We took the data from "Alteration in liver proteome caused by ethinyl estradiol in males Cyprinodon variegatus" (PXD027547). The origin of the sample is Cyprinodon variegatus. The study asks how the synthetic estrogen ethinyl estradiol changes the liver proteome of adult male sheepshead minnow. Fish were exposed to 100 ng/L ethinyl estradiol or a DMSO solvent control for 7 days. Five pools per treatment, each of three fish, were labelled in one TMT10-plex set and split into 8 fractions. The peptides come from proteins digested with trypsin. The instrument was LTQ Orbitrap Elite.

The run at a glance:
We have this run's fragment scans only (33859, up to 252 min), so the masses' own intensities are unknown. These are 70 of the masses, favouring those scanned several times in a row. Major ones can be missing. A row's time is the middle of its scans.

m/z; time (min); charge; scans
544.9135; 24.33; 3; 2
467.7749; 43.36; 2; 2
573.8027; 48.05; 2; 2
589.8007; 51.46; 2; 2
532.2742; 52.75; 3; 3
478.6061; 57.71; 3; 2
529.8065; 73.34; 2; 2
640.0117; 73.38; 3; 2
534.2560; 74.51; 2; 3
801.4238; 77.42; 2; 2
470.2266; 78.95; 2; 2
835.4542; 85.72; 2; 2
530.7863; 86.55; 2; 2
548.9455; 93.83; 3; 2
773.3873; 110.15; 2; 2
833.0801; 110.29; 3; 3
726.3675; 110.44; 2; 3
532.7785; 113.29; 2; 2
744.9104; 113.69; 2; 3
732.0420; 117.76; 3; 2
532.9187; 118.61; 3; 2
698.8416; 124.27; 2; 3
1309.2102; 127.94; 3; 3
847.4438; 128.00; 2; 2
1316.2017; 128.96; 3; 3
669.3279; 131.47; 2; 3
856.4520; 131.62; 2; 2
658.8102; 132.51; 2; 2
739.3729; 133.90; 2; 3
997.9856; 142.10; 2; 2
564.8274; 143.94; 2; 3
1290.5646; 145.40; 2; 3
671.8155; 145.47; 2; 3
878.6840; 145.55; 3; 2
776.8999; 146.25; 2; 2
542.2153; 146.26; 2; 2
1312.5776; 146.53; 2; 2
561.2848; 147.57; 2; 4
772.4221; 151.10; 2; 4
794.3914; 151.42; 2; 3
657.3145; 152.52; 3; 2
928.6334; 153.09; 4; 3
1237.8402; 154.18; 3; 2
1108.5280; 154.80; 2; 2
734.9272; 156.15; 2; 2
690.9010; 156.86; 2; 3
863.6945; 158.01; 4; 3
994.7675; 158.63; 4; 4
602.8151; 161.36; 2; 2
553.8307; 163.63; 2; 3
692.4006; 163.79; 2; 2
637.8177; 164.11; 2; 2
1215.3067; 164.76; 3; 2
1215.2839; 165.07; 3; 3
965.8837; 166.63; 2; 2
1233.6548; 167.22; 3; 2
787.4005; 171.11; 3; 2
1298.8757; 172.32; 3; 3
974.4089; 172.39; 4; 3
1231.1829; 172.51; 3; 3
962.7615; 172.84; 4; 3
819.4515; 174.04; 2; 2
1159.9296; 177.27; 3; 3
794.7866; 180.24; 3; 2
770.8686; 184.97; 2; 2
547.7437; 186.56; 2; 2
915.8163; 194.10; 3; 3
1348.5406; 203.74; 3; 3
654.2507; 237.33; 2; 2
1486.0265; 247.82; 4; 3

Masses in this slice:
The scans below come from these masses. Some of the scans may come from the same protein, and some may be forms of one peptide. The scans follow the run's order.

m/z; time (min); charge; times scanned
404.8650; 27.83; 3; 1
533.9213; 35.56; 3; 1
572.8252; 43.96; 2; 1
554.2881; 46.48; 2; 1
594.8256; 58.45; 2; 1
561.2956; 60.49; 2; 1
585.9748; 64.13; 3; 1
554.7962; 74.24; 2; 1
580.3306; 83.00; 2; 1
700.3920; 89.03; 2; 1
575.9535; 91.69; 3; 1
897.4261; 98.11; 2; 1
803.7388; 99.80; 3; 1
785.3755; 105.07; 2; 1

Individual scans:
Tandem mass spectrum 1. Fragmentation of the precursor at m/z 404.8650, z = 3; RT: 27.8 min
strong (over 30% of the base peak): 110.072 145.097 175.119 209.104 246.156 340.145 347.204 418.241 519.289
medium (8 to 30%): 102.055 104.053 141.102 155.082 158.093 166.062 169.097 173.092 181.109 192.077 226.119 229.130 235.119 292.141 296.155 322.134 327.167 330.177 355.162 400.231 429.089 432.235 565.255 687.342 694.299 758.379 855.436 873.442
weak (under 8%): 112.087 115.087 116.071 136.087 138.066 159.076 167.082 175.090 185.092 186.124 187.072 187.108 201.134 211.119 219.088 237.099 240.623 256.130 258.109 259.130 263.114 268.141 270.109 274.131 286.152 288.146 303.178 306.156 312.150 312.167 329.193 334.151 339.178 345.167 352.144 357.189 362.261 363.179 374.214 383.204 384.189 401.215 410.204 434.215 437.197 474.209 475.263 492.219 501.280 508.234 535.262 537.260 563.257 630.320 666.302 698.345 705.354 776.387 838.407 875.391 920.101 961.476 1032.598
Peak assignments: 175.119 y1; 246.156 y2; 347.204 y3; 418.241 y4; 519.289 y5; 705.354 y7; 776.387 y8; 873.442 y9; 340.145 b3; 437.197 b4; 508.234 b5; 565.255 b6; 694.299 b7; 158.093 y1-NH3; 229.130 y2-NH3; 329.193 y3-H2O; 330.177 y3-NH3; 400.231 y4-H2O; 401.215 y4-NH3; 501.280 y5-H2O; 630.320 y6-H2O; 687.342 y7-H2O; 758.379 y8-H2O; 855.436 y9-H2O; 322.134 b3-H2O; 175.090 a2; 312.150 a3; 537.260 a6; 666.302 a7; 141.102 internal PA-CO; 145.097 internal TA-CO; 155.082 internal TA-H2O; 159.076 internal GE-CO; 169.097 internal PA; 173.092 internal TA; 181.109 internal AH-CO; 187.072 internal GE; 209.104 internal AH; 226.119 internal PAG; 235.119 internal HP; 258.109 internal AGE; 306.156 internal AHP; 355.162 internal PAGE; 363.179 internal HPAG; 102.055 immonium E; 104.053 immonium M; 110.072 immonium H; 112.087 immonium R-NH3
Proposed sequence: MAHPAGETATAR (firm)
From: (S)-2-hydroxy-acid oxidase (A0A3Q2CDN7)

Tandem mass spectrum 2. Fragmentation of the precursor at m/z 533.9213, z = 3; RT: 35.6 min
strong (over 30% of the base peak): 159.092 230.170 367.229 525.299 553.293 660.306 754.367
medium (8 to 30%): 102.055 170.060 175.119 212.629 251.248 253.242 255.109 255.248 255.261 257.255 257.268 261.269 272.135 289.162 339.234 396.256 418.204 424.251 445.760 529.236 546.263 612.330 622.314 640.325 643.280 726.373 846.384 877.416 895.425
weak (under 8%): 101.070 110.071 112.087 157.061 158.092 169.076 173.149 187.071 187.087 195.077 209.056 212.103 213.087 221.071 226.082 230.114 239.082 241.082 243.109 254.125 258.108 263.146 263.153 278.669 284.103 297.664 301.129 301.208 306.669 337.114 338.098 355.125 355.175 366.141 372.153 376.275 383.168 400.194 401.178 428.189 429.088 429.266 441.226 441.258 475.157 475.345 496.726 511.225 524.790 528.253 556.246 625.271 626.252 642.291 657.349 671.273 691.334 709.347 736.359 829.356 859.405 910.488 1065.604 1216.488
Peak assignments: 175.119 y1; 289.162 y2; 418.204 y3; 546.263 y4; 660.306 y5; 846.384 y6; 367.229 b1; 424.251 b2; 212.629 b2^2; 553.293 b3; 640.325 b4; 754.367 b5; 158.092 y1-NH3; 272.135 y2-NH3; 400.194 y3-H2O; 401.178 y3-NH3; 528.253 y4-H2O; 529.236 y4-NH3; 642.291 y5-H2O; 643.280 y5-NH3; 829.356 y6-NH3; 1216.488 y10-NH3; 622.314 b4-H2O; 736.359 b5-H2O; 339.234 a1; 396.256 a2; 525.299 a3; 612.330 a4; 726.373 a5; 187.071 internal GE; 230.114 internal QE-CO; 243.109 internal NQ; 258.108 internal QE; 301.129 internal NW; 372.153 internal NQE; 101.070 immonium Q; 102.055 immonium E; 110.071 immonium H; 112.087 immonium R-NH3; 159.092 immonium W; 230.170 tag ion
Proposed sequence: [+229.1629]-HGESNWNQENR (firm)
From: a variant or close relative of Phosphoglycerate mutase (A0A3Q2FZI5)

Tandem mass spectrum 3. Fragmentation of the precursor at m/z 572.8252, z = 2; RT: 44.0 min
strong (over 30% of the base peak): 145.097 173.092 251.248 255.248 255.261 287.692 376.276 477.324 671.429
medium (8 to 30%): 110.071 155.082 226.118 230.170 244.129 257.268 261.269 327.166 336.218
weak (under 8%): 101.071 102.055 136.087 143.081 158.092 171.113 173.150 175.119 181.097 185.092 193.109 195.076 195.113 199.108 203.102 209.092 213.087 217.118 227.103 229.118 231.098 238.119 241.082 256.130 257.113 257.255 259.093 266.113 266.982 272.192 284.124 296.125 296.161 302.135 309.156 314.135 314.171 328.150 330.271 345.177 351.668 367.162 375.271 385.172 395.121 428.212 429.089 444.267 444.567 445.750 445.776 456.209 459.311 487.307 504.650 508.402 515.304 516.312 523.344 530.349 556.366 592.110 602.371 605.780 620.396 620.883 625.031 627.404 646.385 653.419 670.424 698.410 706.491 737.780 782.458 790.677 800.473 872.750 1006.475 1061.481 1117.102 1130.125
Peak assignments: 376.276 y1; 477.324 y2; 671.429 y4; 336.218 y4^2; 800.473 y5; 173.092 b2; 244.129 b3; 345.177 b4; 459.311 y2-H2O; 556.366 y3-H2O; 653.419 y4-H2O; 782.458 y5-H2O; 155.082 b2-H2O; 226.118 b3-H2O; 327.166 b4-H2O; 456.209 b5-H2O; 145.097 a2; 143.081 internal AA; 171.113 internal PT-CO; 181.097 internal PT-H2O; 195.113 internal PP; 199.108 internal PT; 203.102 internal TE-CO; 209.092 internal EP-H2O; 213.087 internal TE-H2O; 227.103 internal EP; 231.098 internal TE; 284.124 internal ATE-H2O; 296.161 internal PPT; 302.135 internal ATE; 328.150 internal TEP; 102.055 immonium E; 230.170 tag ion
Proposed sequence: TAATEPPTK[+229.1629] (firm)
From: UDP-glucose 6-dehydrogenase (A0A3Q2DVF3)

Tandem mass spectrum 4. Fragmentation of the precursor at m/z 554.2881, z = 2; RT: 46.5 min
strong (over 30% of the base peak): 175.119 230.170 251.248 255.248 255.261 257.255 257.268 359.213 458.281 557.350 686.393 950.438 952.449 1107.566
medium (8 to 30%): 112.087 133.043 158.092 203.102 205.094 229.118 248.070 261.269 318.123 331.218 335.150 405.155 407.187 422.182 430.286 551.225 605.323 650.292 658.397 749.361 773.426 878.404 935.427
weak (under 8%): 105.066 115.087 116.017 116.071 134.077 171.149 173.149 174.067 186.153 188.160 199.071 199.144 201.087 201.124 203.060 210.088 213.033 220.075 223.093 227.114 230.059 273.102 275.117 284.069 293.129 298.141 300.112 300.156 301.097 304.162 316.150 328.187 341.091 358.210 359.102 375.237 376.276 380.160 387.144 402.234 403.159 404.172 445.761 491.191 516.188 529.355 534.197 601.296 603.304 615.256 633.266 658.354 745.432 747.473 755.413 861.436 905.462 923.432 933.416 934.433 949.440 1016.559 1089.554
Peak assignments: 175.119 y1; 335.150 y2; 422.182 y3; 551.225 y4; 650.292 y5; 749.361 y6; 359.213 b1; 458.281 b2; 557.350 b3; 686.393 b4; 773.426 b5; 158.092 y1-NH3; 318.123 y2-NH3; 404.172 y3-H2O; 405.155 y3-NH3; 534.197 y4-NH3; 633.266 y5-NH3; 755.413 b5-H2O; 331.218 a1; 430.286 a2; 529.355 a3; 658.397 a4; 745.432 a5; 1107.566 parent; 298.141 internal VES-H2O; 316.150 internal VES; 328.187 internal VVE; 112.087 immonium R-NH3; 133.043 immonium C(cam); 230.170 tag ion
Proposed sequence: [+229.1629]-EVVESC[+57.0215]R (firm)
From: UDP-glucose 6-dehydrogenase (A0A3Q2DVF3)

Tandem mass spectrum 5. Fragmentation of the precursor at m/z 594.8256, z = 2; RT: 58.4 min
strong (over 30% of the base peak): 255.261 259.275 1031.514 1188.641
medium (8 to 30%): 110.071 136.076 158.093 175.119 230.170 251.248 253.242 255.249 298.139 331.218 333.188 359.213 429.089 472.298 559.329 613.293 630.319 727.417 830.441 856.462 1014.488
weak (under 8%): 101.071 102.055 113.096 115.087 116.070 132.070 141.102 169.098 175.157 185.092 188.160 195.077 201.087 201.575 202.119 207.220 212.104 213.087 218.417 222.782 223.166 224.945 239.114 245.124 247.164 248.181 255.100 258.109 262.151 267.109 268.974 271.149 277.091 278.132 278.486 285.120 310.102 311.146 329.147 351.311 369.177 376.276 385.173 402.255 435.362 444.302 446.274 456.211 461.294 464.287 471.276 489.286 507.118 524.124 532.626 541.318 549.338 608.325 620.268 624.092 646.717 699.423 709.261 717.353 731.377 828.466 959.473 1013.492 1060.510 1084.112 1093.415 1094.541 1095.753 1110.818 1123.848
Peak assignments: 175.119 y1; 262.151 y2; 333.188 y3; 630.319 y6; 717.353 y7; 830.441 y8; 359.213 b1; 472.298 b2; 559.329 b3; 727.417 b5; 856.462 b6; 158.093 y1-NH3; 245.124 y2-NH3; 613.293 y6-NH3; 541.318 b3-H2O; 331.218 a1; 444.302 a2; 699.423 a5; 828.466 a6; 1188.641 parent; 298.139 internal PAE; 369.177 internal PAEA; 385.173 internal SPAE; 456.211 internal PAEAS; 102.055 immonium E; 230.170 tag ion
Proposed sequence: [+229.1629]-ELSPAEASR (firm)
From: 2-oxo-4-hydroxy-4-carboxy-5-ureidoimidazoline decarboxylase (A0A3Q2CLX0)

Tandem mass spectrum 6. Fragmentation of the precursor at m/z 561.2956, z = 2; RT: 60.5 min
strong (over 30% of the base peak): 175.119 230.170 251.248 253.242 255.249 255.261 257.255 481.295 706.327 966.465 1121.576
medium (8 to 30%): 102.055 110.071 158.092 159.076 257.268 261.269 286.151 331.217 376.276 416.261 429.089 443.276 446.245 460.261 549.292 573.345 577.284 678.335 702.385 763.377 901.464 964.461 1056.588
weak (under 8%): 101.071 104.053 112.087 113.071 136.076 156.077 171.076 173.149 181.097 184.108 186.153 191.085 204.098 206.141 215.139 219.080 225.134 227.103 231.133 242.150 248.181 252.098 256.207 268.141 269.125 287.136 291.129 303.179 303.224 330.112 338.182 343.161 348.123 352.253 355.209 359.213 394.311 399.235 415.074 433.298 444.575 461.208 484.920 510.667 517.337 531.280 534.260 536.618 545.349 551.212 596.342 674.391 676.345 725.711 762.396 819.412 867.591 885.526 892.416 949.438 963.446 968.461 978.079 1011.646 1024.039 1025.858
Peak assignments: 175.119 y1; 303.179 y2; 416.261 y3; 676.345 y5; 763.377 y6; 359.213 b1; 446.245 b2; 577.284 b3; 706.327 b4; 819.412 b5; 158.092 y1-NH3; 286.151 y2-NH3; 399.235 y3-NH3; 331.217 a1; 549.292 a3; 678.335 a4; 1121.576 parent; 101.071 immonium Q; 102.055 immonium E; 104.053 immonium M; 112.087 immonium R-NH3; 230.170 tag ion
Proposed sequence: [+229.1629]-ESMEIQR (fair); else [+229.1629]-ESEMLQR (speculative)
From: Ribosome maturation protein SBDS (A0A3Q2C6H3), if the peptide is right

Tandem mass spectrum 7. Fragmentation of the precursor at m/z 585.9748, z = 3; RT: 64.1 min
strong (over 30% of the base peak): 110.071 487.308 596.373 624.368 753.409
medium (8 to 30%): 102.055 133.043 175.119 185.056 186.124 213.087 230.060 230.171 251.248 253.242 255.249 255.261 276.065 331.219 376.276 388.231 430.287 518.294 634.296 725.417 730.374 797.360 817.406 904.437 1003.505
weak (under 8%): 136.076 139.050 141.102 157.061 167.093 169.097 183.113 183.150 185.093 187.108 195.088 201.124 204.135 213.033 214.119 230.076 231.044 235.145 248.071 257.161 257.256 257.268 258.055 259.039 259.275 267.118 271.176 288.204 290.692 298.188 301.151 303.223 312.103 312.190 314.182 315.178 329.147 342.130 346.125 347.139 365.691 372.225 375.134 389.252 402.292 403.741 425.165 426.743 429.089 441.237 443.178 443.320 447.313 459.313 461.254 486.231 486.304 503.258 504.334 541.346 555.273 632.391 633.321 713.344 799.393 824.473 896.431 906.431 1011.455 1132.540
Peak assignments: 175.119 y1; 288.204 y2; 389.252 y3; 518.294 y4; 633.321 y5; 730.374 y6; 365.691 y6^2; 817.406 y7; 904.437 y8; 1003.505 y9; 1132.540 y10; 331.219 b1; 430.287 b2; 487.308 b3; 624.368 b4; 753.409 b5; 426.743 b6^2; 271.176 y2-NH3; 372.225 y3-NH3; 186.124 y3-H2O^2; 799.393 y7-H2O; 461.254 b7-H2O^2; 303.223 a1; 402.292 a2; 459.313 a3; 596.373 a4; 725.417 a5; 167.093 internal GH-CO; 169.097 internal VS-H2O; 185.093 internal SP; 187.108 internal VS; 195.088 internal GH; 213.087 internal PD; 342.130 internal PDE; 346.125 internal DET; 443.178 internal PDET; 102.055 immonium E; 110.071 immonium H; 230.171 tag ion
Proposed sequence: [+229.1629]-TVGHEVSSPDETLR (firm)
From: Phosphomannomutase (A0A3Q2DTR4)

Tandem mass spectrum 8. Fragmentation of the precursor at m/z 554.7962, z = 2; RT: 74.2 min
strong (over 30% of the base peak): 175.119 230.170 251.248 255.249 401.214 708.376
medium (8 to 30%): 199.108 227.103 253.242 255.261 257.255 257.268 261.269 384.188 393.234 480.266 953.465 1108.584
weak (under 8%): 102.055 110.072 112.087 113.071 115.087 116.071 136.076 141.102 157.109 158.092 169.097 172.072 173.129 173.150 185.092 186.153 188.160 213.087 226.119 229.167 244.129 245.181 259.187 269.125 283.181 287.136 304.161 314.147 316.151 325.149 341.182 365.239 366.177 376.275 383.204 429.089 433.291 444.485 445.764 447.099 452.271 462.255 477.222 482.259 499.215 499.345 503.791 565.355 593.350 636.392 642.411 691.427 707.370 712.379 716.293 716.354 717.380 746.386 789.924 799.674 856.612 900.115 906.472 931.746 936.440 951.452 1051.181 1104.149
Peak assignments: 175.119 y1; 304.161 y2; 401.214 y3; 716.354 y6; 393.234 b1; 480.266 b2; 593.350 b3; 708.376 b4; 157.109 y1-H2O; 158.092 y1-NH3; 287.136 y2-NH3; 383.204 y3-H2O; 384.188 y3-NH3; 499.215 y4-NH3; 462.255 b2-H2O; 365.239 a1; 452.271 a2; 565.355 a3; 1108.584 parent; 185.092 internal DP-CO; 199.108 internal PE-CO; 213.087 internal DP; 227.103 internal PE; 316.151 internal SID; 102.055 immonium E; 112.087 immonium R-NH3; 136.076 immonium Y; 230.170 tag ion
Proposed sequence: [+229.1629]-YSIDPER (firm)
From: Neutral cholesterol ester hydrolase 1 (A0A3Q2DBA8)

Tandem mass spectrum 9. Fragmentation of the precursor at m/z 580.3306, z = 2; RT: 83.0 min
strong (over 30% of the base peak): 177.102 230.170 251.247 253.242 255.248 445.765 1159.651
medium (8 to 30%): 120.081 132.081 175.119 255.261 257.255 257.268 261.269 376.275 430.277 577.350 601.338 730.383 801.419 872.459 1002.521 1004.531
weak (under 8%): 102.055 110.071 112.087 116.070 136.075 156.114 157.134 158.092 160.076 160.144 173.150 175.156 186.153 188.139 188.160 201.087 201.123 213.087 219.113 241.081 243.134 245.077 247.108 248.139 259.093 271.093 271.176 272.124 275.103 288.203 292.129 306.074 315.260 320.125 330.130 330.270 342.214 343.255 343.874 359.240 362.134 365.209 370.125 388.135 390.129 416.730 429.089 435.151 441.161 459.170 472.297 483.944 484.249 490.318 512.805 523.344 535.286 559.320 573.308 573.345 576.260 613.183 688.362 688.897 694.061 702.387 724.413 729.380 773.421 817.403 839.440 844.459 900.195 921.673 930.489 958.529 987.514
Peak assignments: 175.119 y1; 288.203 y2; 359.240 y3; 430.277 y4; 559.320 y5; 688.362 y6; 817.403 y7; 343.255 b1; 472.297 b2; 601.338 b3; 730.383 b4; 801.419 b5; 872.459 b6; 158.092 y1-NH3; 271.176 y2-NH3; 342.214 y3-NH3; 315.260 a1; 573.345 a3; 702.387 a4; 773.421 a5; 844.459 a6; 1159.651 parent; 102.055 immonium E; 112.087 immonium R-NH3; 230.170 tag ion
Proposed sequence: [+229.1629]-LEEEAALR (firm)
From: Serine/threonine-protein phosphatase (A0A3Q2DVF5)

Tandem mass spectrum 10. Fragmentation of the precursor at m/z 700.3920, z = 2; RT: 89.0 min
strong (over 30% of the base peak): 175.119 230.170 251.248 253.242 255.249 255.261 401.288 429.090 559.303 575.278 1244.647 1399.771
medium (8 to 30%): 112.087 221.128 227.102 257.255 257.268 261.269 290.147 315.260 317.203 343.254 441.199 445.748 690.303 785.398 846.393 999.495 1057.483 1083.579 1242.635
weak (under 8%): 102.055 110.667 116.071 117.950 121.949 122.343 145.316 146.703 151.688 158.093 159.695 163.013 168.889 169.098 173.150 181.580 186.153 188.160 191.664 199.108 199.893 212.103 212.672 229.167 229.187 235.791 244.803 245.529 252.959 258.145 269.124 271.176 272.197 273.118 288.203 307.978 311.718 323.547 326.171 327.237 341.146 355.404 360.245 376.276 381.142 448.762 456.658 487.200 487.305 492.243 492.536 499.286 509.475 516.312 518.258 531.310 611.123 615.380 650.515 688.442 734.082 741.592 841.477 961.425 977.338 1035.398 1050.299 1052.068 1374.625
Peak assignments: 175.119 y1; 288.203 y2; 401.288 y3; 516.312 y4; 615.380 y5; 841.477 y7; 1083.579 y10; 317.203 b1; 559.303 b4; 785.398 b6; 999.495 b8; 158.093 y1-NH3; 271.176 y2-NH3; 499.286 y4-NH3; 360.245 a2; 531.310 a4; 1399.771 parent; 102.055 immonium E; 112.087 immonium R-NH3; 230.170 tag ion
Proposed sequence: [+229.1629]-SAGNPEVDIIR (firm)
From: Scavenger receptor class B, member 2a (A0A3Q2E7Y1)

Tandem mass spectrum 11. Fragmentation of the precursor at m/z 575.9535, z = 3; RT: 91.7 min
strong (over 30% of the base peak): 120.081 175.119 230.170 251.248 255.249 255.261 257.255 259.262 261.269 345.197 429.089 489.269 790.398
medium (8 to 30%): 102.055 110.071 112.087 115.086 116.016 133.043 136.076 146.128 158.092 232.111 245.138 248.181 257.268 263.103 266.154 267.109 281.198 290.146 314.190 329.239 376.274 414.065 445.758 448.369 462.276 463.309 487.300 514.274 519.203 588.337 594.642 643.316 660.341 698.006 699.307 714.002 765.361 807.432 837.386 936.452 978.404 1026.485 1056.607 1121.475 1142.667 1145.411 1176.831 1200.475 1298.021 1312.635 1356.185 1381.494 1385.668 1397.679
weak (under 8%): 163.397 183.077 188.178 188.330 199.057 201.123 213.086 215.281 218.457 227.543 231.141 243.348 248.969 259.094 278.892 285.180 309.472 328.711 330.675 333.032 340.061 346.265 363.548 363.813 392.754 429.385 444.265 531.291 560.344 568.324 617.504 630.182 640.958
Peak assignments: 175.119 y1; 531.291 y4; 266.154 y4^2; 660.341 y5; 330.675 y5^2; 936.452 y7; 699.307 y11^2; 329.239 b1; 489.269 b2; 588.337 b3; 790.398 b5; 158.092 y1-NH3; 314.190 y2-NH3; 514.274 y4-NH3; 643.316 y5-NH3; 1121.475 y9-NH3; 560.344 a3; 102.055 immonium E; 112.087 immonium R-NH3; 120.081 immonium F; 133.043 immonium C(cam); 230.170 tag ion
Proposed sequence: [+229.1629]-VC[+57.0215]VSDFEEEARR (firm)
From: (S)-2-hydroxy-acid oxidase (A0A3Q2CDN7)

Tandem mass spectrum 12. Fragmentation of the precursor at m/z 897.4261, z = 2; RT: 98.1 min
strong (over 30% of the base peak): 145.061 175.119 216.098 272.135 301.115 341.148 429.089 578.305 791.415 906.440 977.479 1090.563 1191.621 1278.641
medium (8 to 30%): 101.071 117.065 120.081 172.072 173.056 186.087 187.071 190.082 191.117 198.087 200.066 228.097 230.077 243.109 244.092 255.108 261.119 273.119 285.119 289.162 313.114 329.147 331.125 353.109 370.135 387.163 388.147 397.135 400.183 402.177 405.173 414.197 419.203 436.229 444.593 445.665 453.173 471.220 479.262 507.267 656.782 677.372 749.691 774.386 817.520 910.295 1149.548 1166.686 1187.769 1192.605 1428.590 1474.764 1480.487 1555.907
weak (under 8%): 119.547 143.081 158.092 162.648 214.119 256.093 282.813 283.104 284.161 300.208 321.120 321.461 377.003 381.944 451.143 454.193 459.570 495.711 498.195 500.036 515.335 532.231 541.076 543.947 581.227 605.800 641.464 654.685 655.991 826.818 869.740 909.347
Peak assignments: 175.119 y1; 289.162 y2; 436.229 y3; 507.267 y4; 578.305 y5; 677.372 y6; 791.415 y7; 906.440 y8; 977.479 y9; 1090.563 y10; 1191.621 y11; 1278.641 y12; 145.061 b2; 216.098 b3; 331.125 b4; 388.147 b5; 158.092 y1-NH3; 272.135 y2-NH3; 419.203 y3-NH3; 774.386 y7-NH3; 198.087 b3-H2O; 313.114 b4-H2O; 370.135 b5-H2O; 498.195 b6-H2O; 117.065 a2; 143.081 internal AA; 173.056 internal DG; 186.087 internal GQ; 187.071 internal AD; 214.119 internal NV; 230.077 internal DN; 244.092 internal GAD; 255.108 internal GQS-H2O; 273.119 internal GQS; 301.115 internal DGQ; 329.147 internal DNV; 400.183 internal ADNV; 414.197 internal LADN; 101.071 immonium Q; 120.081 immonium F
Proposed sequence: SGADGQSTLADNVAAFNR (firm)
From: (S)-2-hydroxy-acid oxidase (A0A3Q2CDN7)

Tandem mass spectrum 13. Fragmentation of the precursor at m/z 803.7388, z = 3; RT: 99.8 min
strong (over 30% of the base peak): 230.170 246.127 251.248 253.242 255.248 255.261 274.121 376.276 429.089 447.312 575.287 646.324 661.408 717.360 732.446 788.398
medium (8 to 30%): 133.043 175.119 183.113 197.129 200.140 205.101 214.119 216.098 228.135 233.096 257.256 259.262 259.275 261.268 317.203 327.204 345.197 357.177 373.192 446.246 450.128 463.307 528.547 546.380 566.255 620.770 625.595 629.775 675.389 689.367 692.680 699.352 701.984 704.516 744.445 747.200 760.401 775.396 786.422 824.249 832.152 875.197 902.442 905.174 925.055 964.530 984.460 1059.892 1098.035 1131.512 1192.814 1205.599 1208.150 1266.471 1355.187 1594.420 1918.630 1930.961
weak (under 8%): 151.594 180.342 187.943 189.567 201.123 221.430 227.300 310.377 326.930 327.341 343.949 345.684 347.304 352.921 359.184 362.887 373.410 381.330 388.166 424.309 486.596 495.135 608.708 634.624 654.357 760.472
Peak assignments: 376.276 y1; 447.312 y2; 546.380 y3; 661.408 y4; 732.446 y5; 964.530 y7; 317.203 b1; 446.246 b2; 575.287 b3; 646.324 b4; 717.360 b5; 788.398 b6; 902.442 b7; 1131.512 b9; 699.352 b5-H2O; 689.367 a5; 760.401 a6; 214.119 internal AAA; 216.098 internal SGA; 228.135 internal GAV; 357.177 internal ADVA; 230.170 tag ion
Proposed sequence: [+229.1629]-SEEAAANNDSGAVTMADVAK[+229.1629] (firm)
From: Monocarboxylate transporter 1 (A0A3Q2CSP5)

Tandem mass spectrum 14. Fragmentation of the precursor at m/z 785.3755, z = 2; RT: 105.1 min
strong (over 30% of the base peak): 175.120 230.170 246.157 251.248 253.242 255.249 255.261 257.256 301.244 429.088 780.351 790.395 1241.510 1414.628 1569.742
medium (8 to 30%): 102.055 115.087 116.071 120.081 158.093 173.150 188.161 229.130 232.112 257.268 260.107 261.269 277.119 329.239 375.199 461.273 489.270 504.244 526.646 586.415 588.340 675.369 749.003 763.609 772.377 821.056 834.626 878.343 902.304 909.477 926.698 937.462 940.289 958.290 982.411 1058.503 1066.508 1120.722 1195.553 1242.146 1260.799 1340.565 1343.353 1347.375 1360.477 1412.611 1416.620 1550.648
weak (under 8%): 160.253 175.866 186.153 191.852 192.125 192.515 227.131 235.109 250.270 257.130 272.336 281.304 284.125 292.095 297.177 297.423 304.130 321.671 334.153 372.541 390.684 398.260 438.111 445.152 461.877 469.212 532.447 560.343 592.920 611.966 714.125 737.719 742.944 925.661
Compared with scan 11, the neutral mass is about 156.10 Da lighter. The peaks in common include scan 11's b1, b2, b3, b5 and y1. Moved by the same mass: that scan's y4 to 375.199 (y3 here), y5 to 504.244 (y4 here), y7 to 780.351 (y6 here).
Peak assignments: 175.120 y1; 246.157 y2; 375.199 y3; 504.244 y4; 780.351 y6; 390.684 y6^2; 982.411 y8; 1241.510 y10; 329.239 b1; 489.270 b2; 588.340 b3; 675.369 b4; 790.395 b5; 937.462 b6; 1066.508 b7; 1195.553 b8; 158.093 y1-NH3; 229.130 y2-NH3; 878.343 y7-NH3; 772.377 b5-H2O; 301.244 a1; 461.273 a2; 560.343 a3; 909.477 a6; 1569.742 parent; 102.055 immonium E; 120.081 immonium F; 230.170 tag ion
Proposed sequence: [+229.1629]-VC[+57.0215]VSDFEEEAR (firm)
From: (S)-2-hydroxy-acid oxidase (A0A3Q2CDN7)

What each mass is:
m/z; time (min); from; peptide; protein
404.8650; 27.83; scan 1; MAHPAGETATAR; (S)-2-hydroxy-acid oxidase (A0A3Q2CDN7)
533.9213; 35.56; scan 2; [+229.1629]-HGESNWNQENR; a variant or close relative of Phosphoglycerate mutase (A0A3Q2FZI5)
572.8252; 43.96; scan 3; TAATEPPTK[+229.1629]; UDP-glucose 6-dehydrogenase (A0A3Q2DVF3)
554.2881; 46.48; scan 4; [+229.1629]-EVVESC[+57.0215]R; UDP-glucose 6-dehydrogenase (A0A3Q2DVF3)
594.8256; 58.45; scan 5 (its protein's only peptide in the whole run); [+229.1629]-ELSPAEASR; 2-oxo-4-hydroxy-4-carboxy-5-ureidoimidazoline decarboxylase (A0A3Q2CLX0) (rests on one peptide)
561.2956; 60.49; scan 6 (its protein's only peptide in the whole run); [+229.1629]-ESMEIQR (uncertain); Ribosome maturation protein SBDS (A0A3Q2C6H3), if the peptide is right (rests on one peptide)
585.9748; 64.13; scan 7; [+229.1629]-TVGHEVSSPDETLR; Phosphomannomutase (A0A3Q2DTR4)
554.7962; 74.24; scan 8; [+229.1629]-YSIDPER; Neutral cholesterol ester hydrolase 1 (A0A3Q2DBA8)
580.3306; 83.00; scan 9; [+229.1629]-LEEEAALR; Serine/threonine-protein phosphatase (A0A3Q2DVF5)
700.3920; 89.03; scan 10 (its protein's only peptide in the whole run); [+229.1629]-SAGNPEVDIIR; Scavenger receptor class B, member 2a (A0A3Q2E7Y1) (rests on one peptide)
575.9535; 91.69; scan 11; [+229.1629]-VC[+57.0215]VSDFEEEARR; (S)-2-hydroxy-acid oxidase (A0A3Q2CDN7)
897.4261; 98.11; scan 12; SGADGQSTLADNVAAFNR; (S)-2-hydroxy-acid oxidase (A0A3Q2CDN7)
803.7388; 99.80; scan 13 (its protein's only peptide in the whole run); [+229.1629]-SEEAAANNDSGAVTMADVAK[+229.1629]; Monocarboxylate transporter 1 (A0A3Q2CSP5) (rests on one peptide)
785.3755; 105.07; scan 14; [+229.1629]-VC[+57.0215]VSDFEEEAR; (S)-2-hydroxy-acid oxidase (A0A3Q2CDN7)

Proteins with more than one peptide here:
- Scans 1, 11, 12 and 14: 4 peptides of (S)-2-hydroxy-acid oxidase (A0A3Q2CDN7). These scans cover residues 6-17, 29-46 and 85-96 of its 374 residues.
- Scans 3 and 4: 2 peptides of UDP-glucose 6-dehydrogenase (A0A3Q2DVF3). These scans cover residues 59-65 and 484-492 of its 496 residues.